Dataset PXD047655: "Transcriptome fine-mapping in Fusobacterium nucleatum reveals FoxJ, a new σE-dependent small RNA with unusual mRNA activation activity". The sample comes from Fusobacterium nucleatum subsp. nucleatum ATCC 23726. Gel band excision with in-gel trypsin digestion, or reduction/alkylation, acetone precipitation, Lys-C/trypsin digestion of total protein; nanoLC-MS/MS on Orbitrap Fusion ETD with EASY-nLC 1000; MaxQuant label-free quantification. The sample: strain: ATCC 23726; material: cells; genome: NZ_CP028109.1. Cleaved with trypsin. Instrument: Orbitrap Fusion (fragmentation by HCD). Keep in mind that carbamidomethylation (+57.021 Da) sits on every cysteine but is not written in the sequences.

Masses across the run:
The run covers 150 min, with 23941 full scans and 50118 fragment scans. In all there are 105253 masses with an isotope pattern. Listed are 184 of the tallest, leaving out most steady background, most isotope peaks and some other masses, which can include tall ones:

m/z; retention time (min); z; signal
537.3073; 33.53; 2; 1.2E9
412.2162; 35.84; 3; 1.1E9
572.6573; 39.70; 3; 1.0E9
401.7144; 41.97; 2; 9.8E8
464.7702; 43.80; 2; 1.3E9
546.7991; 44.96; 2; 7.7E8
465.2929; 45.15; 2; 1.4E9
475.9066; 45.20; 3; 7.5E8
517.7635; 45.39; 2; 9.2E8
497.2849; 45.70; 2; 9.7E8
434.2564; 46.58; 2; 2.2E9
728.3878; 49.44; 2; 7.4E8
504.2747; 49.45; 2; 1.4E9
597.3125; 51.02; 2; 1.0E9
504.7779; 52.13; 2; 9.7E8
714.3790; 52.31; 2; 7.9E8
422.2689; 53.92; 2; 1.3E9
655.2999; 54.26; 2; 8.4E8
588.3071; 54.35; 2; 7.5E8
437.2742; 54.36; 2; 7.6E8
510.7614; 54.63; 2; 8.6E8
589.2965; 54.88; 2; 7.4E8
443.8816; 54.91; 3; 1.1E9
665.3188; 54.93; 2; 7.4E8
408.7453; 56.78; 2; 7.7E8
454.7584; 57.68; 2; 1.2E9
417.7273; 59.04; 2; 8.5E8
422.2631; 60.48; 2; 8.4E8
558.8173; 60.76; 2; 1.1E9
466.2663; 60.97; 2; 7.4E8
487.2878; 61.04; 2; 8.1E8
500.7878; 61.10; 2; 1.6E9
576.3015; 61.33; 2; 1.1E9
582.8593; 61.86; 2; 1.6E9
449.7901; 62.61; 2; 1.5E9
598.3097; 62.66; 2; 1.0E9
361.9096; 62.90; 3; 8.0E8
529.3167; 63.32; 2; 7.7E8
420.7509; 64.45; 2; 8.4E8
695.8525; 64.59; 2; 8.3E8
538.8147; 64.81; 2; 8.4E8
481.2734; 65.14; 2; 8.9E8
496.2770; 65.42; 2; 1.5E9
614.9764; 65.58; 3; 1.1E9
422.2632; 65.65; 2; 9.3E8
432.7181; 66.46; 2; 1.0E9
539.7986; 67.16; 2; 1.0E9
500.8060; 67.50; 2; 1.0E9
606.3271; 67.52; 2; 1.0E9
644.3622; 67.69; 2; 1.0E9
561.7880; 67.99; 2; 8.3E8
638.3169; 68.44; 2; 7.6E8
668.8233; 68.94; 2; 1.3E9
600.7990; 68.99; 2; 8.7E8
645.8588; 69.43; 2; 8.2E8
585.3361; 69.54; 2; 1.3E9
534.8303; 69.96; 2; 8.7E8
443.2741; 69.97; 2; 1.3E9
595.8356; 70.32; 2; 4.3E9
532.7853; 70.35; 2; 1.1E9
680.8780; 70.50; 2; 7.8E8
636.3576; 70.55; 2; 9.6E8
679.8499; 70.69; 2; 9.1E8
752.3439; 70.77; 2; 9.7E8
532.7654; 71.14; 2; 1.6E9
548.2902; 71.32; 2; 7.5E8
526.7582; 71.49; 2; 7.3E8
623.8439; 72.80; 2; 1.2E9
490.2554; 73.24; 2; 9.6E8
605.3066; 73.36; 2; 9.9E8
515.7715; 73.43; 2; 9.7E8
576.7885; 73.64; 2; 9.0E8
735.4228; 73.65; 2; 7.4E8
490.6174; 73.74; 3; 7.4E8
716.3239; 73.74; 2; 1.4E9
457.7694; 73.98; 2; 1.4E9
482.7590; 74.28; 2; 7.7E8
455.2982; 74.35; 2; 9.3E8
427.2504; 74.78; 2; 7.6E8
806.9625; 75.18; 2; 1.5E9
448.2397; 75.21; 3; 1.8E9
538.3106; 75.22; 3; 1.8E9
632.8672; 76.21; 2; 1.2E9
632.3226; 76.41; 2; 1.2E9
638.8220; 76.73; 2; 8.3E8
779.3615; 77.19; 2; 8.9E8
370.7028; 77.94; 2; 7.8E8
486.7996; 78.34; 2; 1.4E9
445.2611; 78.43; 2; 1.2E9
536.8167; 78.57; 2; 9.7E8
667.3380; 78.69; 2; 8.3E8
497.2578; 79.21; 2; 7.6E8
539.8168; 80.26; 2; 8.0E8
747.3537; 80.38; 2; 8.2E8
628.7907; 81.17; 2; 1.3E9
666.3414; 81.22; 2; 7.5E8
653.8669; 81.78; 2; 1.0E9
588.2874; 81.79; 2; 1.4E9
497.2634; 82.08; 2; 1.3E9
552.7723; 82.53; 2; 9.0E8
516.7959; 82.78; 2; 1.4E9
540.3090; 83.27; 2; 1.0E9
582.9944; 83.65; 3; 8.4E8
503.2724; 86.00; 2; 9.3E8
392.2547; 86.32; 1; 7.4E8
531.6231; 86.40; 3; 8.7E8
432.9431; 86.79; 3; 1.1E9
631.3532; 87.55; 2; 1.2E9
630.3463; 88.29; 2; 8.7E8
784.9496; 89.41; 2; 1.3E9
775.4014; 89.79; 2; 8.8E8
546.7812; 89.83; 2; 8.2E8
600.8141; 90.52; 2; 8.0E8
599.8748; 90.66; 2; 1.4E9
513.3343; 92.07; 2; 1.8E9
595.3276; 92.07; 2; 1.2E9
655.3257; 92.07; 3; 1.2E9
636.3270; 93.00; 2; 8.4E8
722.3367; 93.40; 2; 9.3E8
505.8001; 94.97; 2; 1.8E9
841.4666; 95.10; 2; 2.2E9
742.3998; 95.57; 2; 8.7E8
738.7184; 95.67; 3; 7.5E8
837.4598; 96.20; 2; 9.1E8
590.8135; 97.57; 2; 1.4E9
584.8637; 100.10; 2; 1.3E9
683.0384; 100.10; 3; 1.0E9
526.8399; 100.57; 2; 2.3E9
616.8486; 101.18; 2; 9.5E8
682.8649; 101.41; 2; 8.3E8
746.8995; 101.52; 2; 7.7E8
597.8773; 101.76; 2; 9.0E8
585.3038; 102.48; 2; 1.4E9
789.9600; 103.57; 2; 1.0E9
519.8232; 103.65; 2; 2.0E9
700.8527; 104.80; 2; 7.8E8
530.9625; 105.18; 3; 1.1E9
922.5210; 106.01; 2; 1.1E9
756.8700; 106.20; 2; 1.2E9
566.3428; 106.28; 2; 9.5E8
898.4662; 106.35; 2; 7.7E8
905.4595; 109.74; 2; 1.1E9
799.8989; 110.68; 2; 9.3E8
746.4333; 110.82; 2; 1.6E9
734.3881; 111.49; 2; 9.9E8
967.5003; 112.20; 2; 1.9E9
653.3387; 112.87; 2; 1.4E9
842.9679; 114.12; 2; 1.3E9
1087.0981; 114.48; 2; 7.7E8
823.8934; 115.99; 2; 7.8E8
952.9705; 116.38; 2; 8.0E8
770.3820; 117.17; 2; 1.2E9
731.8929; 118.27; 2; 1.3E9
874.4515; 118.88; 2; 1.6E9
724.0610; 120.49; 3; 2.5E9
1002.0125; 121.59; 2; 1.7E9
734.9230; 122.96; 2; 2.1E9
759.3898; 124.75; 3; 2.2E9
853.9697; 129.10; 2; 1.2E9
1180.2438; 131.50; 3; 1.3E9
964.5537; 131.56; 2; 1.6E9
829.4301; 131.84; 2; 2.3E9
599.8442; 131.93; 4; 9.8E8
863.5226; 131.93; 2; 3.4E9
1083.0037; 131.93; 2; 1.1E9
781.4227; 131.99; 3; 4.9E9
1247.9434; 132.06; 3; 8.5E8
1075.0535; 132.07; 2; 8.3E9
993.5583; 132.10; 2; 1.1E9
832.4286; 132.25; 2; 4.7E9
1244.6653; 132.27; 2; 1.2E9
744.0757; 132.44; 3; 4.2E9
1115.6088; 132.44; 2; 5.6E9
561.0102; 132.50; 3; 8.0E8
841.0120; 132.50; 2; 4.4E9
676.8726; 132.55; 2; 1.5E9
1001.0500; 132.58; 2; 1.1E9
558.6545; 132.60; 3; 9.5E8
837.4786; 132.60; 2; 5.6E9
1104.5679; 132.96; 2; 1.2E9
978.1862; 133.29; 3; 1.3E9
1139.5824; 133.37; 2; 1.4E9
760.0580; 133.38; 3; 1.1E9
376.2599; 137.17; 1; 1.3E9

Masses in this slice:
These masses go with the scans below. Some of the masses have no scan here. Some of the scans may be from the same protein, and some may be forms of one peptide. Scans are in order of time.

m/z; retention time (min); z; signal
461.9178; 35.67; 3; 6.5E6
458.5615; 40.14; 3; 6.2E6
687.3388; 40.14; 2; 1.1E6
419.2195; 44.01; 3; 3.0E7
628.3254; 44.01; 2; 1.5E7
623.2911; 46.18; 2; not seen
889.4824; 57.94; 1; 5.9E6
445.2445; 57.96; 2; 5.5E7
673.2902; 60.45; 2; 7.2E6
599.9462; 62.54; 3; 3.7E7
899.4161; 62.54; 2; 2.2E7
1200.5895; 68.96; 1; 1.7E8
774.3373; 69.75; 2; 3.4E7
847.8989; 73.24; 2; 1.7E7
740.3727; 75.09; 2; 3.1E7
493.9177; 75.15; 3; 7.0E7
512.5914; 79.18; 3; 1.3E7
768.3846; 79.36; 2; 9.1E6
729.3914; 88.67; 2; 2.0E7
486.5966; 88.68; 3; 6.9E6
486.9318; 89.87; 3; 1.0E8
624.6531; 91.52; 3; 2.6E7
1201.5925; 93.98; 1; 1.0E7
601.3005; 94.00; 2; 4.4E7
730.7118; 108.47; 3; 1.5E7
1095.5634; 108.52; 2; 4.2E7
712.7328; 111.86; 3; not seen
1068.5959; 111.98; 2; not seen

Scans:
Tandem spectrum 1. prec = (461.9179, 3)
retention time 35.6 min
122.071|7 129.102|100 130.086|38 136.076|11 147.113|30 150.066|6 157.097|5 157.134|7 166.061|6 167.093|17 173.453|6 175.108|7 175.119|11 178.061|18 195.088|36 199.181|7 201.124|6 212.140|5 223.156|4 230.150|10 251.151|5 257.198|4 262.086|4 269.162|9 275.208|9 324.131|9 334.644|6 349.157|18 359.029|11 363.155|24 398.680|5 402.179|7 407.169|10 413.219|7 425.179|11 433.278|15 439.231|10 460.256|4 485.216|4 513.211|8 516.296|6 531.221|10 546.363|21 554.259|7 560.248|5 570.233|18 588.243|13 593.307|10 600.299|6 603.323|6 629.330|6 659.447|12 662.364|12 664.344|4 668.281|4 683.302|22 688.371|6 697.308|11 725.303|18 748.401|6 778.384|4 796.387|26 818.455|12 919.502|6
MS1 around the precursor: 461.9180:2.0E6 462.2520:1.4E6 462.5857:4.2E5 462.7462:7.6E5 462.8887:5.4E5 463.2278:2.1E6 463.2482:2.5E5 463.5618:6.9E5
Ranking:
- GHETYHIIGTKK 99%
From: UDP-N-acetylmuramoyl-L-alanyl-D-glutamate--2,6-diaminopimelate ligase (murE, Q8R635)
Assigned peaks: 147.113 is y1, 275.208 is y2, 433.278 is y4, 546.363 is y5, 659.447 is y6, 195.088 is b2, 324.131 is b3, 425.179 is b4, 588.243 is b5, 725.303 is b6, 363.155 is b6++, 129.102 is y1-H2O, 130.086 is y1-NH3, 257.198 is y2-H2O, 407.169 is b4-H2O, 570.233 is b5-H2O, 167.093 is a2, 560.248 is a5, 697.308 is a6, 402.179 is internal-TYH, 531.221 is internal-HETY, 136.076 is Y immonium
Likely interfering peptide: KLEDYTR/2 at m/z 462.74, with 175.119 is y1, 439.231 is y3, 554.259 is y4, 683.302 is y5, 796.387 is y6

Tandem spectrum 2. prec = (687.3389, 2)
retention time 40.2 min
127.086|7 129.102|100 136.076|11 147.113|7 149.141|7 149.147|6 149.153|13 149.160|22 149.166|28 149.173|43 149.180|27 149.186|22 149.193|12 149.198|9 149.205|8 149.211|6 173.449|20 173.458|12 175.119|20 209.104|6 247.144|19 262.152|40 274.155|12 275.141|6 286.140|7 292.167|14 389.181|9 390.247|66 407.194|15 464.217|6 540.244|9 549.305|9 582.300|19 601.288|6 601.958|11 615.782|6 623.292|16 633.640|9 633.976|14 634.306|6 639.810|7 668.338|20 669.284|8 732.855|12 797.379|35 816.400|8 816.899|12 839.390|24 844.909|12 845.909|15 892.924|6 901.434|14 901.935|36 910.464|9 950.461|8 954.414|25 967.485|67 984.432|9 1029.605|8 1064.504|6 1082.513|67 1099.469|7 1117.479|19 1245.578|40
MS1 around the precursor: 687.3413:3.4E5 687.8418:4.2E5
Ranking:
- KYDGIEYDSRK 99%
From: UDP-N-acetylmuramoyl-L-alanyl-D-glutamate--2,6-diaminopimelate ligase (murE, Q8R635)
Assigned peaks: 147.113 is y1, 390.247 is y3, 668.338 is y5, 797.379 is y6, 910.464 is y7, 967.485 is y8, 1082.513 is y9, 1245.578 is y10, 623.292 is y10++, 292.167 is b2, 407.194 is b3, 464.217 is b4, 984.432 is b8, 129.102 is y1-H2O, 950.461 is y8-NH3, 1064.504 is y9-H2O, 274.155 is b2-H2O, 275.141 is b2-NH3, 389.181 is b3-H2O, 286.140 is internal-DGI, 136.076 is Y immonium

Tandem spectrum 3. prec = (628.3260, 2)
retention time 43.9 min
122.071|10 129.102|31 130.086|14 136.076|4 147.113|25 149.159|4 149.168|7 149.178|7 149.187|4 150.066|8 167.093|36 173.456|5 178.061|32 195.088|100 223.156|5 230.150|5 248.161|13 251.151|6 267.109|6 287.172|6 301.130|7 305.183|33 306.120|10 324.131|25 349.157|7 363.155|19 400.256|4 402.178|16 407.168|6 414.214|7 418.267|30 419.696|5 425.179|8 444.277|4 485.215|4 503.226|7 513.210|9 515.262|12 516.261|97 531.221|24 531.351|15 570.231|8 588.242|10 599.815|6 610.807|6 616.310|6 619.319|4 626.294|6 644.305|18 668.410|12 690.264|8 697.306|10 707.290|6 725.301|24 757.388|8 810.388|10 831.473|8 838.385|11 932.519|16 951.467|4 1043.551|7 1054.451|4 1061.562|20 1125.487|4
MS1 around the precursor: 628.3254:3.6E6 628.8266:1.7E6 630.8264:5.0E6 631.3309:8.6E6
Compared with scan 1, this peptide measures about 128.09 Da lighter. Recurring here: that scan's b2, b3, b4, b5, b6, b6++ and y1. Moved by the same mass: that scan's y4 to 305.183 (y3 here), y5 to 418.267 (y4 here), y6 to 531.351 (y5 here).
Ranking:
- GHETYHIIGTK 99%
From: UDP-N-acetylmuramoyl-L-alanyl-D-glutamate--2,6-diaminopimelate ligase (murE, Q8R635)
Assigned peaks: 147.113 is y1, 248.161 is y2, 305.183 is y3, 418.267 is y4, 531.351 is y5, 668.410 is y6, 831.473 is y7, 932.519 is y8, 1061.562 is y9, 599.815 is y10++, 195.088 is b2, 324.131 is b3, 425.179 is b4, 588.242 is b5, 725.301 is b6, 363.155 is b6++, 838.385 is b7, 419.696 is b7++, 951.467 is b8, 129.102 is y1-H2O, 130.086 is y1-NH3, 230.150 is y2-H2O, 287.172 is y3-H2O, 400.256 is y4-H2O, 1043.551 is y9-H2O, 306.120 is b3-H2O, 407.168 is b4-H2O, 570.231 is b5-H2O, 707.290 is b6-H2O, 167.093 is a2, 697.306 is a6, 810.388 is a7, 619.319 is parent-H2O++, 223.156 is internal-HI-CO, 251.151 is internal-HI, 267.109 is internal-HE, 301.130 is internal-YH, 402.178 is internal-TYH, 414.214 is internal-YHI, 515.262 is internal-TYHI, 531.221 is internal-HETY, 136.076 is Y immonium

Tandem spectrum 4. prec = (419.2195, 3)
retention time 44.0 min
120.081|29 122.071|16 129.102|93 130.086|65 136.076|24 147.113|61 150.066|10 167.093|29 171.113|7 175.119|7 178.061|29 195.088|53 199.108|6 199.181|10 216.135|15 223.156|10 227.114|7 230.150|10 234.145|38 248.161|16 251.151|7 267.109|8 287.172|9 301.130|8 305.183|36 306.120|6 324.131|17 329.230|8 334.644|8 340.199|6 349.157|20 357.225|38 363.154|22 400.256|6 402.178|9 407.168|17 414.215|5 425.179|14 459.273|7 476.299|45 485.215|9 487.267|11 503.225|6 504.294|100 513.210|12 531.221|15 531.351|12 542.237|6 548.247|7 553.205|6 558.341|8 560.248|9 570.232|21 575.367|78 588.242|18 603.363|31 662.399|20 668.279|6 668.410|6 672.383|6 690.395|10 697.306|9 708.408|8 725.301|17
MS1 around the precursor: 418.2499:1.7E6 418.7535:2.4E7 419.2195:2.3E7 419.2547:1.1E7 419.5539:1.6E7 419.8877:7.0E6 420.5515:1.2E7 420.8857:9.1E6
Same neutral mass as scan 3, in a different charge state and at about the same time. The peaks in common include scan 3's b5, b6, b6++, y1, y2, y3, y5 and y6.
Ranking:
- GHETYHIIGTK 99%
From: UDP-N-acetylmuramoyl-L-alanyl-D-glutamate--2,6-diaminopimelate ligase (murE, Q8R635)
Assigned peaks: 147.113 is y1, 248.161 is y2, 305.183 is y3, 531.351 is y5, 668.410 is y6, 195.088 is b2, 324.131 is b3, 425.179 is b4, 588.242 is b5, 725.301 is b6, 363.154 is b6++, 129.102 is y1-H2O, 130.086 is y1-NH3, 230.150 is y2-H2O, 287.172 is y3-H2O, 400.256 is y4-H2O, 306.120 is b3-H2O, 407.168 is b4-H2O, 570.232 is b5-H2O, 167.093 is a2, 560.248 is a5, 697.306 is a6, 402.178 is internal-TYH, 414.215 is internal-YHI, 531.221 is internal-HETY, 136.076 is Y immonium
Likely interfering peptide: RSLFVSK/2 at m/z 418.75, with 234.145 is y2, 357.225 is b3, 504.294 is b4, 603.363 is b5, 690.395 is b6

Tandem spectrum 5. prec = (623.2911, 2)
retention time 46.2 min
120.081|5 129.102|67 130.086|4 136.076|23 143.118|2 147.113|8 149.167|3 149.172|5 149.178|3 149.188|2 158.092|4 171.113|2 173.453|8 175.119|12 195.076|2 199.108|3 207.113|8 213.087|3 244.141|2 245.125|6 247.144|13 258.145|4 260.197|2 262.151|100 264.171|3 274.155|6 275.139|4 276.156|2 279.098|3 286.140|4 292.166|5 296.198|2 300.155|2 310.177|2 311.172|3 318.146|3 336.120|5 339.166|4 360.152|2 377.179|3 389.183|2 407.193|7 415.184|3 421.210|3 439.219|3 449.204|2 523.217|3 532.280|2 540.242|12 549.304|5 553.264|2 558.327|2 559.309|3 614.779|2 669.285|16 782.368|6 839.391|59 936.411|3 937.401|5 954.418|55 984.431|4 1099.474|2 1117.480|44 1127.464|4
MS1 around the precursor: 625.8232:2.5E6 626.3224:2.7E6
Against scan 2, the neutral mass is about 128.10 Da lighter. Recurring here: scan 2's b2, b3 and b8. Moved by the same mass: that scan's y3 to 262.151 (y2 here), y5 to 540.242 (y4 here), y6 to 669.285 (y5 here), y7 to 782.368 (y6 here), y8 to 839.391 (y7 here).
Ranking:
- KYDGIEYDSR 99%
From: UDP-N-acetylmuramoyl-L-alanyl-D-glutamate--2,6-diaminopimelate ligase (murE, Q8R635)
Assigned peaks: 175.119 is y1, 262.151 is y2, 377.179 is y3, 540.242 is y4, 669.285 is y5, 782.368 is y6, 839.391 is y7, 954.418 is y8, 1117.480 is y9, 292.166 is b2, 407.193 is b3, 984.431 is b8, 158.092 is y1-NH3, 244.141 is y2-H2O, 245.125 is y2-NH3, 360.152 is y3-NH3, 523.217 is y4-NH3, 936.411 is y8-H2O, 1099.474 is y9-H2O, 274.155 is b2-H2O, 275.139 is b2-NH3, 389.183 is b3-H2O, 264.171 is a2, 614.779 is parent-NH3++, 143.118 is internal-GI-CO, 171.113 is internal-GI, 279.098 is internal-YD, 286.140 is internal-DGI, 300.155 is internal-GIE, 336.120 is internal-YDG, 415.184 is internal-DGIE, 449.204 is internal-YDGI, 136.076 is Y immonium

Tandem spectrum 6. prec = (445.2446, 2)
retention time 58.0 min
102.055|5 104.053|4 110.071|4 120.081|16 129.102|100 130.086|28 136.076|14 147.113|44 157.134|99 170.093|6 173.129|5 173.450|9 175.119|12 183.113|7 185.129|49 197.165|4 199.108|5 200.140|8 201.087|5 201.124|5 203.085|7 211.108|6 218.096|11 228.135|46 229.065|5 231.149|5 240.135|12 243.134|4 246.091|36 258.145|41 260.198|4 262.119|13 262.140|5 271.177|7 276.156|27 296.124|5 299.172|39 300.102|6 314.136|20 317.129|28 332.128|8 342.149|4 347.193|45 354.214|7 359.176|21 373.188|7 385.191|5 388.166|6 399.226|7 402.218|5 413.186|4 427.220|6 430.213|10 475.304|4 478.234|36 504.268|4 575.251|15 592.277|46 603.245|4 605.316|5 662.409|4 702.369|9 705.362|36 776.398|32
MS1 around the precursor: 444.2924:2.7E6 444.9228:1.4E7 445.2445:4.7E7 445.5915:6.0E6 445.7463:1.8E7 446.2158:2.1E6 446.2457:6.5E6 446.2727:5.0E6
Ranking:
- LAINMAEK 99%
From: UDP-N-acetylmuramoyl-L-alanyl-D-glutamate--2,6-diaminopimelate ligase (murE, Q8R635)
Assigned peaks: 147.113 is y1, 276.156 is y2, 347.193 is y3, 478.234 is y4, 592.277 is y5, 705.362 is y6, 776.398 is y7, 185.129 is b2, 129.102 is y1-H2O, 130.086 is y1-NH3, 258.145 is y2-H2O, 575.251 is y5-NH3, 157.134 is a2, 200.140 is internal-IN-CO, 201.087 is internal-AE, 203.085 is internal-MA, 218.096 is internal-NM-CO, 228.135 is internal-IN, 246.091 is internal-NM, 299.172 is internal-AIN, 317.129 is internal-NMA, 332.128 is internal-MAE, 359.176 is internal-INM, 430.213 is internal-AINM, 102.055 is E immonium, 104.053 is M immonium

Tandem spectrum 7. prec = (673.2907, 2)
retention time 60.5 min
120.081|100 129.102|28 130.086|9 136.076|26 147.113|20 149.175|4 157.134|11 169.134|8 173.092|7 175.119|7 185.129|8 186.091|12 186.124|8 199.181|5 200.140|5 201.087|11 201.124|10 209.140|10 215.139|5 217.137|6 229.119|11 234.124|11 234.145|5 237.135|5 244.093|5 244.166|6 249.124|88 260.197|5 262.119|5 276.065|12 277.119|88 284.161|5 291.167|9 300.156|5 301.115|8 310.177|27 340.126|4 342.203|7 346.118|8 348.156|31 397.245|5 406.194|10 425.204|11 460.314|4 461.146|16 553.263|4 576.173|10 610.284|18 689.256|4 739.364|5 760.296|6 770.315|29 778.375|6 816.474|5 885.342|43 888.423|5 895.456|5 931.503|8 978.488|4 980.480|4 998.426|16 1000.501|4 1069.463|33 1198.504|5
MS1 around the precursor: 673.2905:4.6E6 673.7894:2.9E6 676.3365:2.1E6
Ranking:
- FEALDCGQDYK 99%
From: UDP-N-acetylmuramoyl-L-alanyl-D-glutamate--2,6-diaminopimelate ligase (murE, Q8R635)
Assigned peaks: 147.113 is y1, 310.177 is y2, 425.204 is y3, 553.263 is y4, 610.284 is y5, 770.315 is y6, 885.342 is y7, 998.426 is y8, 1069.463 is y9, 1198.504 is y10, 277.119 is b2, 348.156 is b3, 129.102 is y1-H2O, 130.086 is y1-NH3, 249.124 is a2, 157.134 is internal-AL-CO, 173.092 is internal-EA-CO, 185.129 is internal-AL, 201.087 is internal-EA, 201.124 is internal-LD-CO, 229.119 is internal-LD, 244.093 is internal-QD, 276.065 is internal-DC, 300.156 is internal-ALD, 301.115 is internal-GQD, 346.118 is internal-CGQ, 461.146 is internal-DCGQ, 120.081 is F immonium, 136.076 is Y immonium

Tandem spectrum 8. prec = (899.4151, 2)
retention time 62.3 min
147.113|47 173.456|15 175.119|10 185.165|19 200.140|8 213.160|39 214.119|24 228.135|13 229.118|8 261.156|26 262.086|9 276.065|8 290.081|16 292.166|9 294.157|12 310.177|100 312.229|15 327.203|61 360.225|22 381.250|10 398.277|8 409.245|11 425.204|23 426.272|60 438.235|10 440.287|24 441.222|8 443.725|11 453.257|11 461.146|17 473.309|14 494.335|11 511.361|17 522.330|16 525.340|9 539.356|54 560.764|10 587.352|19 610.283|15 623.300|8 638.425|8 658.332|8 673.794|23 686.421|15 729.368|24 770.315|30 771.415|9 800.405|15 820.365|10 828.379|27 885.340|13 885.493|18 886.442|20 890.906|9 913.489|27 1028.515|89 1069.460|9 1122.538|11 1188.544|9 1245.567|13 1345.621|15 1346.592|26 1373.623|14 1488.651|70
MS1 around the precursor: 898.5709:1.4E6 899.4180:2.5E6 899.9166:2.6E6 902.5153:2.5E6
Compared with scan 7, this peptide measures about 452.25 Da heavier. The peaks in common include that scan's y1, y2, y3, y5, y6, y7 and y9. Shifted by that mass: scan 7's b2 to 729.368 (b7 here), b3 to 800.405 (b8 here).
Ranking:
- AAPGRFEALDCGQDYK 99%
From: UDP-N-acetylmuramoyl-L-alanyl-D-glutamate--2,6-diaminopimelate ligase (murE, Q8R635)
Assigned peaks: 147.113 is y1, 310.177 is y2, 425.204 is y3, 610.283 is y5, 770.315 is y6, 885.340 is y7, 1069.460 is y9, 828.379 is y14++, 453.257 is b5, 729.368 is b7, 800.405 is b8, 913.489 is b9, 1028.515 is b10, 1188.544 is b11, 1245.567 is b12, 1373.623 is b13, 1488.651 is b14, 292.166 is y2-H2O, 885.493 is a9, 890.906 is parent-NH3++, 229.118 is internal-LD, 276.065 is internal-DC, 461.146 is internal-DCGQ, 658.332 is internal-PGRFEA

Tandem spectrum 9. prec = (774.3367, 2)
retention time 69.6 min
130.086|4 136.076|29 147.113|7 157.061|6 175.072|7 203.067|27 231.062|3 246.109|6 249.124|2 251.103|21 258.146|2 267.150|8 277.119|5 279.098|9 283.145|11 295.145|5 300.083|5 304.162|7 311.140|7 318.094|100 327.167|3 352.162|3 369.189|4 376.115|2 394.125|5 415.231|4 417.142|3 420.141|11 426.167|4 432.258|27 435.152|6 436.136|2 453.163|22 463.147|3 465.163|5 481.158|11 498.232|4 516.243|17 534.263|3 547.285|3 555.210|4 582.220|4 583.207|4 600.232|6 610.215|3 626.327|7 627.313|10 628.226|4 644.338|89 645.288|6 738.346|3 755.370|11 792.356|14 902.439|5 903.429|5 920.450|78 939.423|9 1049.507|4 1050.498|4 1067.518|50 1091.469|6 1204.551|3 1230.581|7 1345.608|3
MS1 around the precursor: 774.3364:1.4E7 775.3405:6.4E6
Ranking:
- SDDYFFEPDREK 99%
From: UDP-N-acetylmuramoyl-L-alanyl-D-glutamate--2,6-diaminopimelate ligase (murE, Q8R635)
Assigned peaks: 147.113 is y1, 432.258 is y3, 547.285 is y4, 644.338 is y5, 920.450 is y7, 1067.518 is y8, 534.263 is y8++, 1230.581 is y9, 1345.608 is y10, 203.067 is b2, 318.094 is b3, 481.158 is b4, 628.226 is b5, 130.086 is y1-NH3, 258.146 is y2-H2O, 415.231 is y3-NH3, 626.327 is y5-H2O, 627.313 is y5-NH3, 755.370 is y6-H2O, 902.439 is y7-H2O, 903.429 is y7-NH3, 1049.507 is y8-H2O, 1050.498 is y8-NH3, 300.083 is b3-H2O, 463.147 is b4-H2O, 610.215 is b5-H2O, 175.072 is a2, 453.163 is a4, 600.232 is a5, 231.062 is internal-DD, 249.124 is internal-FE-CO, 251.103 is internal-DY-CO, 267.150 is internal-FF-CO, 277.119 is internal-FE, 279.098 is internal-DY, 283.145 is internal-YF-CO, 295.145 is internal-FF, 311.140 is internal-YF, 369.189 is internal-PDR, 394.125 is internal-DDY, 426.167 is internal-DYF, 498.232 is internal-EPDR, 136.076 is Y immonium

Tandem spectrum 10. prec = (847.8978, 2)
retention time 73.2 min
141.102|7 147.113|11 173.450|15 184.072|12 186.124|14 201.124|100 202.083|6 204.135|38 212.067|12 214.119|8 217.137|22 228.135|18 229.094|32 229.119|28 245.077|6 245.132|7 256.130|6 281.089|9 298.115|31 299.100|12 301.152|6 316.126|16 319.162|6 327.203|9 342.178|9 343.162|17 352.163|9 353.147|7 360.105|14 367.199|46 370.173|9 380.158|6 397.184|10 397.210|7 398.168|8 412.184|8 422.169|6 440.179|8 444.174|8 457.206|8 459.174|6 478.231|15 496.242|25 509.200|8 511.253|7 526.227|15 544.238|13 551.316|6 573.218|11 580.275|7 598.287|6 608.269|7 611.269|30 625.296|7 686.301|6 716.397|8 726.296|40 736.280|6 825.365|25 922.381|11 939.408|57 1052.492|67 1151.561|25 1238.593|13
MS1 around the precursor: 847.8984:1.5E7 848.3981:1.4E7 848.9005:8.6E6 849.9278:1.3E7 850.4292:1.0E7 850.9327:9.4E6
Ranking:
- DINNSVINVDDEYGK 99%
From: UDP-N-acetylmuramoyl-L-alanyl-D-glutamate--2,6-diaminopimelate ligase (murE, Q8R635)
Assigned peaks: 147.113 is y1, 204.135 is y2, 367.199 is y3, 496.242 is y4, 611.269 is y5, 726.296 is y6, 825.365 is y7, 939.408 is y8, 1052.492 is y9, 1151.561 is y10, 1238.593 is y11, 229.119 is b2, 343.162 is b3, 457.206 is b4, 544.238 is b5, 186.124 is y2-H2O, 478.231 is y4-H2O, 922.381 is y8-NH3, 440.179 is b4-NH3, 526.227 is b5-H2O, 625.296 is b6-H2O, 201.124 is a2, 184.072 is internal-NS-H2O, 202.083 is internal-NS, 214.119 is internal-NV, 228.135 is internal-IN, 229.094 is internal-NN, 245.077 is internal-DE, 298.115 is internal-NNS-H2O, 301.152 is internal-NSV, 316.126 is internal-NNS, 327.203 is internal-VIN, 342.178 is internal-INN, 360.105 is internal-DDE, 444.174 is internal-NVDD, 459.174 is internal-VDDE

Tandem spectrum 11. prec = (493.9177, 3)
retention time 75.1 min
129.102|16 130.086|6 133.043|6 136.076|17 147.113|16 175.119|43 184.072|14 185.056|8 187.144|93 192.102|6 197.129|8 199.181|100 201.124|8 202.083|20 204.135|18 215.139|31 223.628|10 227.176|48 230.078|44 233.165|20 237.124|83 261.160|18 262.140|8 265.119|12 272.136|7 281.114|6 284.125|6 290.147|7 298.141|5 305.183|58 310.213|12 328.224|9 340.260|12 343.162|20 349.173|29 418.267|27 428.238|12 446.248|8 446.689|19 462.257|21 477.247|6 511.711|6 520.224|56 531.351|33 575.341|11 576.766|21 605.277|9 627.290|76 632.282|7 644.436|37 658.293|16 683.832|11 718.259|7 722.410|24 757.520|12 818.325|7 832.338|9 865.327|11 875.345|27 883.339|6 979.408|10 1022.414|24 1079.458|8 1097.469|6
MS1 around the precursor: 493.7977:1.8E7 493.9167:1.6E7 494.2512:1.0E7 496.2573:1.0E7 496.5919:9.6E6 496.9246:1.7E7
Ranking:
- IITIFGCGGDRDR 99%
From: UDP-N-acetylmuramoyl-L-alanyl-D-glutamate--2,6-diaminopimelate ligase (murE, Q8R635)
Assigned peaks: 175.119 is y1, 290.147 is y2, 446.248 is y3, 223.628 is y3++, 446.689 is y8++, 520.224 is y9++, 576.766 is y10++, 627.290 is y11++, 683.832 is y12++, 227.176 is b2, 328.224 is b3, 272.136 is y2-H2O, 428.238 is y3-H2O, 658.293 is y6-NH3, 818.325 is y7-NH3, 875.345 is y8-NH3, 1022.414 is y9-NH3, 511.711 is y9-NH3++, 310.213 is b3-H2O, 199.181 is a2, 133.043 is C(cam) immonium
Likely interfering peptide: NDIILITGK/2 at m/z 493.80, with 147.113 is y1, 204.135 is y2, 230.078 is b2, 305.183 is y3, 343.162 is b3, 418.267 is y4, 531.351 is y5, 644.436 is y6, 757.520 is y7

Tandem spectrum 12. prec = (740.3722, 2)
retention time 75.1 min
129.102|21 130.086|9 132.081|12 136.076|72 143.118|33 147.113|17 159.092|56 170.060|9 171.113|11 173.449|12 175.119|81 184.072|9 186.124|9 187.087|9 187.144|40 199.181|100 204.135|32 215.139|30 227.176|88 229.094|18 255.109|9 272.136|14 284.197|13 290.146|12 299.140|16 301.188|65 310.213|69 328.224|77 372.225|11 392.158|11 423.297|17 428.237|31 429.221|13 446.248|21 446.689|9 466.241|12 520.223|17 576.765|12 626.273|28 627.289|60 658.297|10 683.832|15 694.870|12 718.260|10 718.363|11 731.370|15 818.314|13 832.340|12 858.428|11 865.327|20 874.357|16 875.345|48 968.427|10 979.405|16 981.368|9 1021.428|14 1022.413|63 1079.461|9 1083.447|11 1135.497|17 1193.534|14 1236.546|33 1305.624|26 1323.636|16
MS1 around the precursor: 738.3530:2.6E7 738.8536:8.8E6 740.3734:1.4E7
Same neutral mass as scan 11, at another charge and at about the same time. The peaks in common include that scan's y1, y2, y3, y8++, y9++, y10++, y11++ and y12++.
Ranking:
- IITIFGCGGDRDR 99%
From: UDP-N-acetylmuramoyl-L-alanyl-D-glutamate--2,6-diaminopimelate ligase (murE, Q8R635)
Assigned peaks: 175.119 is y1, 290.146 is y2, 446.248 is y3, 446.689 is y8++, 520.223 is y9++, 576.765 is y10++, 627.289 is y11++, 683.832 is y12++, 227.176 is b2, 328.224 is b3, 1305.624 is b12, 272.136 is y2-H2O, 428.237 is y3-H2O, 429.221 is y3-NH3, 658.297 is y6-NH3, 874.357 is y8-H2O, 875.345 is y8-NH3, 1021.428 is y9-H2O, 1022.413 is y9-NH3, 1135.497 is y10-NH3, 1236.546 is y11-NH3, 310.213 is b3-H2O, 423.297 is b4-H2O, 199.181 is a2, 731.370 is parent-H2O++, 187.144 is internal-IT-CO, 215.139 is internal-IT

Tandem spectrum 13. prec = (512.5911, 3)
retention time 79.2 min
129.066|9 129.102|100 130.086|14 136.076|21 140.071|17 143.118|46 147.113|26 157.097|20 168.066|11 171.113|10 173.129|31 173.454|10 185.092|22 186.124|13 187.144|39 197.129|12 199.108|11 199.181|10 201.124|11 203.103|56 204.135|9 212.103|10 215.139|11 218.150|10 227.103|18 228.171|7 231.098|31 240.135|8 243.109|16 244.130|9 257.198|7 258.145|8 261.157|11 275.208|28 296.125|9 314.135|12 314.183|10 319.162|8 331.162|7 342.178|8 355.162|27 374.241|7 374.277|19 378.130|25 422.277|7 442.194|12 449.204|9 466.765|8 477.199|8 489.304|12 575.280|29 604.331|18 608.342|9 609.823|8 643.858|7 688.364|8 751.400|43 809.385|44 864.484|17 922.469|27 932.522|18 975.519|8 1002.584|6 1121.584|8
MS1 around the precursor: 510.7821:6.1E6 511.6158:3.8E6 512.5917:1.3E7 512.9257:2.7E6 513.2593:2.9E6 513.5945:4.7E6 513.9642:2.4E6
Ranking:
- TESPEQIFDDVKK 99%
From: UDP-N-acetylmuramoyl-L-alanyl-D-glutamate--2,6-diaminopimelate ligase (murE, Q8R635)
Assigned peaks: 147.113 is y1, 275.208 is y2, 374.277 is y3, 489.304 is y4, 604.331 is y5, 751.400 is y6, 864.484 is y7, 1121.584 is y9, 609.823 is y10++, 231.098 is b2, 129.102 is y1-H2O, 130.086 is y1-NH3, 257.198 is y2-H2O, 975.519 is y8-NH3, 203.103 is a2, 296.125 is internal-ESP-H2O, 314.135 is internal-ESP, 355.162 is internal-PEQ, 378.130 is internal-FDD, 442.194 is internal-SPEQ, 477.199 is internal-FDDV
Likely interfering peptide: GVTITEPNLADFKK/3 at m/z 511.62, with 157.097 is b2, 258.145 is b3, 422.277 is y3, 608.342 is y5, 932.522 is y8

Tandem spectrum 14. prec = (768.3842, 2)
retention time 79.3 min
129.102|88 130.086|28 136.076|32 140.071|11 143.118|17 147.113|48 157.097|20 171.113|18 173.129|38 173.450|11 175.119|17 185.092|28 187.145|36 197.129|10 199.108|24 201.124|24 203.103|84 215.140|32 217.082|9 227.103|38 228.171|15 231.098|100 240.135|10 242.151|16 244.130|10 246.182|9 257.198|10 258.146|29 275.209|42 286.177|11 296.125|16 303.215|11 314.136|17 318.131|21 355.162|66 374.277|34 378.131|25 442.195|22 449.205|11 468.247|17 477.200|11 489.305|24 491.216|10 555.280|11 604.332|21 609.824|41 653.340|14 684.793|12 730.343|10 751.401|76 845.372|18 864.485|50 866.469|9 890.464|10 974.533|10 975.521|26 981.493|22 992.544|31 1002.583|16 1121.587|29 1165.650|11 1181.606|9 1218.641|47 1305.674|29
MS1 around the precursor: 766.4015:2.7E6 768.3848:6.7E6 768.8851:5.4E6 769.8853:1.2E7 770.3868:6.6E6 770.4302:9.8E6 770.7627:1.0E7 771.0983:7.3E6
The same neutral mass as scan 13, in a different charge state and at about the same time. Shared peaks include that scan's y2, y3, y4, y5, y6, y7, y9 and y10++.
Ranking:
- TESPEQIFDDVKK 99%
From: UDP-N-acetylmuramoyl-L-alanyl-D-glutamate--2,6-diaminopimelate ligase (murE, Q8R635)
Assigned peaks: 147.113 is y1, 275.209 is y2, 374.277 is y3, 489.305 is y4, 604.332 is y5, 751.401 is y6, 864.485 is y7, 992.544 is y8, 1121.587 is y9, 1218.641 is y10, 609.824 is y10++, 1305.674 is y11, 653.340 is y11++, 231.098 is b2, 318.131 is b3, 129.102 is y1-H2O, 130.086 is y1-NH3, 257.198 is y2-H2O, 974.533 is y8-H2O, 975.521 is y8-NH3, 203.103 is a2, 157.097 is internal-SP-CO, 185.092 is internal-SP, 199.108 is internal-PE-CO, 217.082 is internal-ES, 227.103 is internal-PE, 228.171 is internal-VK, 242.151 is internal-QI, 296.125 is internal-ESP-H2O, 314.136 is internal-ESP, 355.162 is internal-PEQ, 378.131 is internal-FDD, 442.195 is internal-SPEQ, 468.247 is internal-PEQI, 477.200 is internal-FDDV, 491.216 is internal-IFDD, 730.343 is internal-PEQIFD

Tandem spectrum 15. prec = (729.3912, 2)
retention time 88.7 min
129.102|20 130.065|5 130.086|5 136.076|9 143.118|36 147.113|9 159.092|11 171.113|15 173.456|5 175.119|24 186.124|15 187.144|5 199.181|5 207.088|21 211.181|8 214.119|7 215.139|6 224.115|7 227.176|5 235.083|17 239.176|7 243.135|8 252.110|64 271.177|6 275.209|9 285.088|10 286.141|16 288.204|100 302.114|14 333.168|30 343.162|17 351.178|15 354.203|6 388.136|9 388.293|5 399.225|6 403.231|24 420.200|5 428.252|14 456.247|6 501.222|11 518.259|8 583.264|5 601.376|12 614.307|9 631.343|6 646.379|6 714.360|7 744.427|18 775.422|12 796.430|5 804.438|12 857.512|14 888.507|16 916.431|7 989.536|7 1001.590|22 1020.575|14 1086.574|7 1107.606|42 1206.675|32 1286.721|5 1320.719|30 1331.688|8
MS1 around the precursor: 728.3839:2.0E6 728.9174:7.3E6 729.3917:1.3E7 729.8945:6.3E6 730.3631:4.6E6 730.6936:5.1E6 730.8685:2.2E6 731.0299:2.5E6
Ranking:
- HNVSYILIDDIR 99%
From: UDP-N-acetylmuramoyl-L-alanyl-D-glutamate--2,6-diaminopimelate ligase (murE, Q8R635)
Assigned peaks: 175.119 is y1, 288.204 is y2, 403.231 is y3, 518.259 is y4, 631.343 is y5, 744.427 is y6, 857.512 is y7, 1020.575 is y8, 1107.606 is y9, 1206.675 is y10, 1320.719 is y11, 252.110 is b2, 351.178 is b3, 714.360 is b6, 271.177 is y2-NH3, 235.083 is b2-NH3, 333.168 is b3-H2O, 420.200 is b4-H2O, 583.264 is b5-H2O, 224.115 is a2, 186.124 is internal-NV-CO, 199.181 is internal-IL-CO, 214.119 is internal-NV, 227.176 is internal-IL, 136.076 is Y immonium
Likely interfering peptide: GIDGILIEEEIKK/2 at m/z 728.92, with 147.113 is y1, 171.113 is b2, 275.209 is y2, 286.141 is b3, 343.162 is b4, 388.293 is y3, 456.247 is b5, 646.379 is y5, 775.422 is y6, 888.507 is y7, 1001.590 is y8, 1286.721 is y11

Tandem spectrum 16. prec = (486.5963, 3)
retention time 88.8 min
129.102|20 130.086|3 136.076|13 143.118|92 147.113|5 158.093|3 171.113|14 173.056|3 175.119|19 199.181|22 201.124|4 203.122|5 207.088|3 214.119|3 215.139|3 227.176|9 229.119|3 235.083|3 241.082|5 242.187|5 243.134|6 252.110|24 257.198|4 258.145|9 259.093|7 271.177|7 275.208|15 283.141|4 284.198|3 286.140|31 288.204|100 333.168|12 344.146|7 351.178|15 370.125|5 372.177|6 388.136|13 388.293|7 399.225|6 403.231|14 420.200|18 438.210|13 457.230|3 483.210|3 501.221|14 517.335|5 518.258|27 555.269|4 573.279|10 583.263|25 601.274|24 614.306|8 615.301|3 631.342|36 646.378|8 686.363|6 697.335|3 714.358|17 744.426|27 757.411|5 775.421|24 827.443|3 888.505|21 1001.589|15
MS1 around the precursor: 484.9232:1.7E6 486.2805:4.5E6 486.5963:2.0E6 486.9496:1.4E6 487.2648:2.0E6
Same neutral mass as scan 15, in a different charge state and at about the same time. Recurring here: that scan's b3, b6, y1, y2, y3, y4, y5 and y6.
Ranking:
- HNVSYILIDDIR 99%
From: UDP-N-acetylmuramoyl-L-alanyl-D-glutamate--2,6-diaminopimelate ligase (murE, Q8R635)
Assigned peaks: 175.119 is y1, 288.204 is y2, 403.231 is y3, 518.258 is y4, 631.342 is y5, 744.426 is y6, 252.110 is b2, 351.178 is b3, 438.210 is b4, 601.274 is b5, 714.358 is b6, 827.443 is b7, 158.093 is y1-NH3, 271.177 is y2-NH3, 235.083 is b2-NH3, 333.168 is b3-H2O, 420.200 is b4-H2O, 583.263 is b5-H2O, 697.335 is b6-NH3, 573.279 is a5, 686.363 is a6, 199.181 is internal-IL-CO, 201.124 is internal-ID-CO, 214.119 is internal-NV, 227.176 is internal-IL, 229.119 is internal-ID, 344.146 is internal-IDD, 457.230 is internal-LIDD, 136.076 is Y immonium
Likely interfering peptide: GIDGILIEEEIKK/3 at m/z 486.28, with 147.113 is y1, 171.113 is b2, 275.208 is y2, 286.140 is b3, 388.293 is y3, 517.335 is y4, 646.378 is y5, 775.421 is y6, 888.505 is y7, 1001.589 is y8

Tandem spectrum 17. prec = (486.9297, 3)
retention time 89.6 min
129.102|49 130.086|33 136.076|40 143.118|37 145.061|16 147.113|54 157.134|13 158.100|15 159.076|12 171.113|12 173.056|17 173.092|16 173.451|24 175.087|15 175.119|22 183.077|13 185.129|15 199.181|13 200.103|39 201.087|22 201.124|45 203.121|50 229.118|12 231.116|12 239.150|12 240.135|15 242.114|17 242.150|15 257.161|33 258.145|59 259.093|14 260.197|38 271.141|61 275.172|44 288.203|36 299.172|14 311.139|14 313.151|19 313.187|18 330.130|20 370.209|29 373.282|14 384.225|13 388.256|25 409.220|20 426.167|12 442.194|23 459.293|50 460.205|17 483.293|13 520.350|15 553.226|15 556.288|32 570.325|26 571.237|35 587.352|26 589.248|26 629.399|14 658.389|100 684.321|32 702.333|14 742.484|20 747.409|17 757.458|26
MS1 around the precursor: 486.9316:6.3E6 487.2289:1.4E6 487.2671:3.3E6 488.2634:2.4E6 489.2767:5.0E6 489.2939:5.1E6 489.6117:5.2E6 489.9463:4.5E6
Ranking:
- TGTAEELVAQAIQK 90%
From: Electron transfer flavoprotein subunit beta (etfB, D5REL2)
Assigned peaks: 147.113 is y1, 275.172 is y2, 388.256 is y3, 459.293 is y4, 587.352 is y5, 658.389 is y6, 757.458 is y7, 159.076 is b2, 460.205 is b5, 589.248 is b6, 702.333 is b7, 129.102 is y1-H2O, 130.086 is y1-NH3, 257.161 is y2-H2O, 258.145 is y2-NH3, 570.325 is y5-NH3, 242.114 is b3-H2O, 313.151 is b4-H2O, 442.194 is b5-H2O, 571.237 is b6-H2O, 684.321 is b7-H2O, 271.141 is internal-AQA, 299.172 is internal-VAQ, 313.187 is internal-QAI, 330.130 is internal-AEE, 370.209 is internal-VAQA, 384.225 is internal-AQAI

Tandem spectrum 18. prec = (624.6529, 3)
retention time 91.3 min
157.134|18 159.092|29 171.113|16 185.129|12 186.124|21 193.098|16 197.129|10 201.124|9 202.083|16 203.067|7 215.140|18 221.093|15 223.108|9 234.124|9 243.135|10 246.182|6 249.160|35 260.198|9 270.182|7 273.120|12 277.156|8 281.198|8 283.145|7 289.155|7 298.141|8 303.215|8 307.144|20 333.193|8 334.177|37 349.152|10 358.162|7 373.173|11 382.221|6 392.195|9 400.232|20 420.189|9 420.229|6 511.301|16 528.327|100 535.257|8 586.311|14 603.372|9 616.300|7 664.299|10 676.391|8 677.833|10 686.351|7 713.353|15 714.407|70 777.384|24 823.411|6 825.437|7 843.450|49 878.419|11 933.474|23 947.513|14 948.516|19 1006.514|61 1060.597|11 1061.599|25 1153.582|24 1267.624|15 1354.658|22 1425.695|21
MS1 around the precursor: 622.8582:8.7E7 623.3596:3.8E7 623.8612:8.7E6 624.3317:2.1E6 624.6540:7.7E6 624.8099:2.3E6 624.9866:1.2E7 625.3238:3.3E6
Ranking:
- LGYIASNFYEWPQRK 99%
From: UDP-N-acetylmuramoyl-L-alanyl-D-glutamate--2,6-diaminopimelate ligase (murE, Q8R635)
Assigned peaks: 303.215 is y2, 528.327 is y4, 714.407 is y5, 843.450 is y6, 1006.514 is y7, 1153.582 is y8, 1267.624 is y9, 1354.658 is y10, 677.833 is y10++, 1425.695 is y11, 713.353 is y11++, 171.113 is b2, 334.177 is b3, 511.301 is y4-NH3, 825.437 is y6-H2O, 157.134 is internal-IA-CO, 185.129 is internal-IA, 193.098 is internal-GY-CO, 202.083 is internal-SN, 221.093 is internal-GY, 249.160 is internal-YI-CO, 273.120 is internal-ASN, 277.156 is internal-YI, 349.152 is internal-SNF, 382.221 is internal-PQR, 420.189 is internal-ASNF, 159.092 is W immonium

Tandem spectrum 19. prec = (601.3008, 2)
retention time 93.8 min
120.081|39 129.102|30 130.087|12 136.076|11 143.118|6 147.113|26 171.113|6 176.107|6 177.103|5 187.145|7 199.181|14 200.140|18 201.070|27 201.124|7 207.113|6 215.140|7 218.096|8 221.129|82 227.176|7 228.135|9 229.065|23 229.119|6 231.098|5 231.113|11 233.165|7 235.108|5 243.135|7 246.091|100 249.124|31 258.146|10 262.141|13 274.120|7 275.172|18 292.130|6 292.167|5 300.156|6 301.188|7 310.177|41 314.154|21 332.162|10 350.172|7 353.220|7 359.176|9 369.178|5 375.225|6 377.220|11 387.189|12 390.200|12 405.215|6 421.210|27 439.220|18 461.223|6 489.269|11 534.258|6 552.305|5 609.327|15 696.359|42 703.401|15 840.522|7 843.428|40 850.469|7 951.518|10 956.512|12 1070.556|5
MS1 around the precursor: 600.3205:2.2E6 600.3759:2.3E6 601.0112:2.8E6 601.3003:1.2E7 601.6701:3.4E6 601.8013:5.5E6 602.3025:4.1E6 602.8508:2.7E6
Ranking:
- MNIFSGIEYK 99%
From: UDP-N-acetylmuramoyl-L-alanyl-D-glutamate--2,6-diaminopimelate ligase (murE, Q8R635)
Assigned peaks: 147.113 is y1, 310.177 is y2, 439.220 is y3, 552.305 is y4, 609.327 is y5, 696.359 is y6, 843.428 is y7, 956.512 is y8, 1070.556 is y9, 246.091 is b2, 359.176 is b3, 129.102 is y1-H2O, 130.087 is y1-NH3, 292.167 is y2-H2O, 421.210 is y3-H2O, 229.065 is b2-NH3, 218.096 is a2, 143.118 is internal-GI-CO, 171.113 is internal-GI, 200.140 is internal-NI-CO, 207.113 is internal-FS-CO, 215.140 is internal-IE-CO, 228.135 is internal-NI, 235.108 is internal-FS, 243.135 is internal-IE, 258.146 is internal-SGI, 274.120 is internal-FSG-H2O, 292.130 is internal-FSG, 300.156 is internal-GIE, 387.189 is internal-SGIE, 405.215 is internal-IFSG, 120.081 is F immonium, 136.076 is Y immonium
Likely interfering peptide: TFTFTLVDGAK/2 at m/z 600.32, with 249.124 is b2, 275.172 is y3, 350.172 is b3, 390.200 is y4, 489.269 is y5, 703.401 is y7, 850.469 is y8, 951.518 is y9

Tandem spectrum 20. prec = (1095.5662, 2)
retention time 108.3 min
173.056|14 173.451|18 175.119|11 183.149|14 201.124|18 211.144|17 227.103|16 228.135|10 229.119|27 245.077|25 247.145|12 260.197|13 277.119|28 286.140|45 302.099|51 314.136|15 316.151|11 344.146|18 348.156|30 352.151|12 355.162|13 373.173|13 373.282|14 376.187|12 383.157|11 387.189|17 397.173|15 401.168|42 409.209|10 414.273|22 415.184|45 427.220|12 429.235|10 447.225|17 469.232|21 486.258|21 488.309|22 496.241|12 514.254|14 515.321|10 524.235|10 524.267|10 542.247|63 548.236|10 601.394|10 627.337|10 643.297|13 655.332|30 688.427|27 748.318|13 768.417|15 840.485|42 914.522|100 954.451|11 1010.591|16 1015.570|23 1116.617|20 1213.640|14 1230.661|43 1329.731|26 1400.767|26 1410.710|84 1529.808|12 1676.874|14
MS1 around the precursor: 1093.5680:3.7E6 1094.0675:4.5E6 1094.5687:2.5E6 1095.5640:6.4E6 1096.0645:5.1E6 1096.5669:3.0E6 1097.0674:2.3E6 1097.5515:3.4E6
Ranking:
- IGDEVFEAVNTTPESLDLIK 99%
From: a variant or close relative of UDP-N-acetylmuramoyl-L-alanyl-D-glutamate--2,6-diaminopimelate ligase (murE, Q8R635)
Assigned peaks: 260.197 is y2, 373.282 is y3, 488.309 is y4, 601.394 is y5, 688.427 is y6, 914.522 is y8, 1015.570 is y9, 1116.617 is y10, 1230.661 is y11, 1329.731 is y12, 1400.767 is y13, 1529.808 is y14, 1676.874 is y15, 286.140 is b3, 415.184 is b4, 514.254 is b5, 1213.640 is y11-NH3, 397.173 is b4-H2O, 496.241 is b5-H2O, 387.189 is a4, 486.258 is a5, 302.099 is internal-GDE, 314.136 is internal-PES, 316.151 is internal-SLD, 344.146 is internal-DEV, 348.156 is internal-FEA, 376.187 is internal-EVF, 401.168 is internal-GDEV, 427.220 is internal-PESL, 429.235 is internal-SLDL, 447.225 is internal-VFEA, 542.247 is internal-PESLD, 655.332 is internal-PESLDL

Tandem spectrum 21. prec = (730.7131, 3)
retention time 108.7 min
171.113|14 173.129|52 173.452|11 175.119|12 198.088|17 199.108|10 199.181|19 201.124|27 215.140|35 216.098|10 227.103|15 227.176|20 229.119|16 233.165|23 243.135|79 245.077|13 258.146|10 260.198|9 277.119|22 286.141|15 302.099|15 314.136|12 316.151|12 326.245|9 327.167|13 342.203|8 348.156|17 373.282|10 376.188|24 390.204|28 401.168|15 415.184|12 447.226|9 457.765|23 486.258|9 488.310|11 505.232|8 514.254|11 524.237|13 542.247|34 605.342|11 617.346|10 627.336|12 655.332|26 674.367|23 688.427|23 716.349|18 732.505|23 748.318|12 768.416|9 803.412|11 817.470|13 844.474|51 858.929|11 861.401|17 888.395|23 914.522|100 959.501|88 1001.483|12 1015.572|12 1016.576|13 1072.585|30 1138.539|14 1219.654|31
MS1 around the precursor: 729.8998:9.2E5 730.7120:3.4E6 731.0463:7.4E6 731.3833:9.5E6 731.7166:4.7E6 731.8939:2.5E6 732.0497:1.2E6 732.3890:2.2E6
Same neutral mass as scan 20, at another charge and at about the same time. Recurring here: that scan's b4, b5, y2, y3, y4, y6, y8 and y9.
Ranking:
- IGDEVFEAVNTTPESLDLIK 99%
From: a variant or close relative of UDP-N-acetylmuramoyl-L-alanyl-D-glutamate--2,6-diaminopimelate ligase (murE, Q8R635)
Assigned peaks: 260.198 is y2, 373.282 is y3, 488.310 is y4, 688.427 is y6, 817.470 is y7, 914.522 is y8, 457.765 is y8++, 1015.572 is y9, 171.113 is b2, 286.141 is b3, 415.184 is b4, 514.254 is b5, 861.401 is b8, 258.146 is a3, 486.258 is a5, 302.099 is internal-GDE, 314.136 is internal-PES, 316.151 is internal-SLD, 342.203 is internal-LDL, 348.156 is internal-FEA, 376.188 is internal-EVF, 401.168 is internal-GDEV, 447.226 is internal-VFEA, 505.232 is internal-EVFE, 542.247 is internal-PESLD, 655.332 is internal-PESLDL, 1016.576 is y9 13C
Likely interfering peptide: IEFIDIGGPTMLR/2 at m/z 731.39, with 175.119 is y1, 243.135 is b2, 390.204 is b3, 617.346 is y5, 674.367 is y6, 844.474 is y8, 959.501 is y9, 1072.585 is y10, 1219.654 is y11

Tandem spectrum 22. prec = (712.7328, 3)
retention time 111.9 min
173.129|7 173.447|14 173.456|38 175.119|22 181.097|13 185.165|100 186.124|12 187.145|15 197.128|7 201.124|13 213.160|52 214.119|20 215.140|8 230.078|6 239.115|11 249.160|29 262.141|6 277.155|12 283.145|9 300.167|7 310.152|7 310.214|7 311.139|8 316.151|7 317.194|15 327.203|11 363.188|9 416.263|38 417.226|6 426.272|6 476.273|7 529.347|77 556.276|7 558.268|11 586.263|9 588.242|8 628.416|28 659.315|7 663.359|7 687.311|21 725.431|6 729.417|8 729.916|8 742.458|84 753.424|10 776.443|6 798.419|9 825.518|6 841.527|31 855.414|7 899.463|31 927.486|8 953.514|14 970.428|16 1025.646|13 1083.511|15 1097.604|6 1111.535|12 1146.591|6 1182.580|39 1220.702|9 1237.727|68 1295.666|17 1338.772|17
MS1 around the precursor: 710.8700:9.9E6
Ranking:
- VIVDYAHTPDALVNVIVAAR 99%
From: UDP-N-acetylmuramoyl-L-alanyl-D-glutamate--2,6-diaminopimelate ligase (murE, Q8R635)
Assigned peaks: 175.119 is y1, 317.194 is y3, 416.263 is y4, 529.347 is y5, 628.416 is y6, 742.458 is y7, 841.527 is y8, 1025.646 is y10, 1237.727 is y12, 1338.772 is y13, 213.160 is b2, 798.419 is b7, 899.463 is b8, 1111.535 is b10, 556.276 is b10++, 1182.580 is b11, 1295.666 is b12, 300.167 is y3-NH3, 725.431 is y7-NH3, 1220.702 is y12-NH3, 729.417 is y14-H2O++, 953.514 is y18-H2O++, 185.165 is a2, 186.124 is internal-VN-CO, 214.119 is internal-VN, 239.115 is internal-HT, 310.152 is internal-AHT, 327.203 is internal-LVN, 426.272 is internal-LVNV, 729.916 is y14-H2O++ 13C

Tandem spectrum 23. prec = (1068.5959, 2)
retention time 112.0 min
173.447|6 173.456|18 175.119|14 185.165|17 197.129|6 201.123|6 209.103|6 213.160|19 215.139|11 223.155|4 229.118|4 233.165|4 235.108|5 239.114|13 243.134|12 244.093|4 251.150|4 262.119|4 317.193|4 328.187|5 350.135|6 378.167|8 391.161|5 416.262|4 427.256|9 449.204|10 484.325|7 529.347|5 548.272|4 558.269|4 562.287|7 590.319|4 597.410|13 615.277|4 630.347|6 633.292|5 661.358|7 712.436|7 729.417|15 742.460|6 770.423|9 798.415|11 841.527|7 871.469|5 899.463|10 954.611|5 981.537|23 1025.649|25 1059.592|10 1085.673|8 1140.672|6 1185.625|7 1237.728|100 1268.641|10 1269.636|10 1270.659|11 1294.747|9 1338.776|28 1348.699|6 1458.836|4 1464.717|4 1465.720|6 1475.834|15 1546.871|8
Same neutral mass as scan 22, at another charge and at about the same time. The peaks in common include that scan's y3, y4, y5, y7, y8, y10, y12 and y13.
Ranking:
- VIVDYAHTPDALVNVIVAAR 99%
From: UDP-N-acetylmuramoyl-L-alanyl-D-glutamate--2,6-diaminopimelate ligase (murE, Q8R635)
Assigned peaks: 175.119 is y1, 317.193 is y3, 416.262 is y4, 529.347 is y5, 742.460 is y7, 841.527 is y8, 954.611 is y9, 1025.649 is y10, 1140.672 is y11, 1237.728 is y12, 1338.776 is y13, 1475.834 is y14, 1546.871 is y15, 213.160 is b2, 427.256 is b4, 590.319 is b5, 661.358 is b6, 798.415 is b7, 899.463 is b8, 981.537 is b19++, 729.417 is y14-H2O++, 185.165 is a2, 770.423 is a7, 871.469 is a8, 1059.592 is parent-H2O++, 209.103 is internal-AH, 235.108 is internal-YA, 239.114 is internal-HT, 328.187 is internal-IVD, 350.135 is internal-DYA, 378.167 is internal-VDY, 449.204 is internal-VDYA

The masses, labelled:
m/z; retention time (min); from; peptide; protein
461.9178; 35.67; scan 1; GHETYHIIGTKK; murE
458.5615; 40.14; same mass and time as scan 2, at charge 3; KYDGIEYDSRK; murE
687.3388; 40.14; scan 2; KYDGIEYDSRK; murE
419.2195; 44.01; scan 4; GHETYHIIGTK; murE
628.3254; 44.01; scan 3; GHETYHIIGTK; murE
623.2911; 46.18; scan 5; KYDGIEYDSR; murE
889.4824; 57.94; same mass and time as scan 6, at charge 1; LAINMAEK; murE
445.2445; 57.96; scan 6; LAINMAEK; murE
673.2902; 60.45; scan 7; FEALDCGQDYK; murE
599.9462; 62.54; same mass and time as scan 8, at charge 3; AAPGRFEALDCGQDYK; murE
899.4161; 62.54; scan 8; AAPGRFEALDCGQDYK; murE
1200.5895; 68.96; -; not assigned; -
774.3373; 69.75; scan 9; SDDYFFEPDREK; murE
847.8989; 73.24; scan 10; DINNSVINVDDEYGK; murE
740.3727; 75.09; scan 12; IITIFGCGGDRDR; murE
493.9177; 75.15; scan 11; IITIFGCGGDRDR; murE
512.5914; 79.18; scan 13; TESPEQIFDDVKK; murE
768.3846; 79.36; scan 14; TESPEQIFDDVKK; murE
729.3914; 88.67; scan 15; HNVSYILIDDIR; murE
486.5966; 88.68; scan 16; HNVSYILIDDIR; murE
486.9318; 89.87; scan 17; TGTAEELVAQAIQK; etfB
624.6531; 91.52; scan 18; LGYIASNFYEWPQRK; murE
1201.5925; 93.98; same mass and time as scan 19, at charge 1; MNIFSGIEYK; murE
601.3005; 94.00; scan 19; MNIFSGIEYK; murE
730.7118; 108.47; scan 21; IGDEVFEAVNTTPESLDLIK; a variant or close relative of murE
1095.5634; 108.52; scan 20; IGDEVFEAVNTTPESLDLIK; a variant or close relative of murE
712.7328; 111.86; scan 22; VIVDYAHTPDALVNVIVAAR; murE
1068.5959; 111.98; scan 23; VIVDYAHTPDALVNVIVAAR; murE

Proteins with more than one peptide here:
- Scans 1, 2, 3, 4, 5, 6, 7, 8, 9, 10, 11, 12, 13, 14, 15, 16, 18, 19, 20, 21, 22 and 23: 16 peptides of UDP-N-acetylmuramoyl-L-alanyl-D-glutamate--2,6-diaminopimelate ligase (murE, Q8R635) or of its close relatives.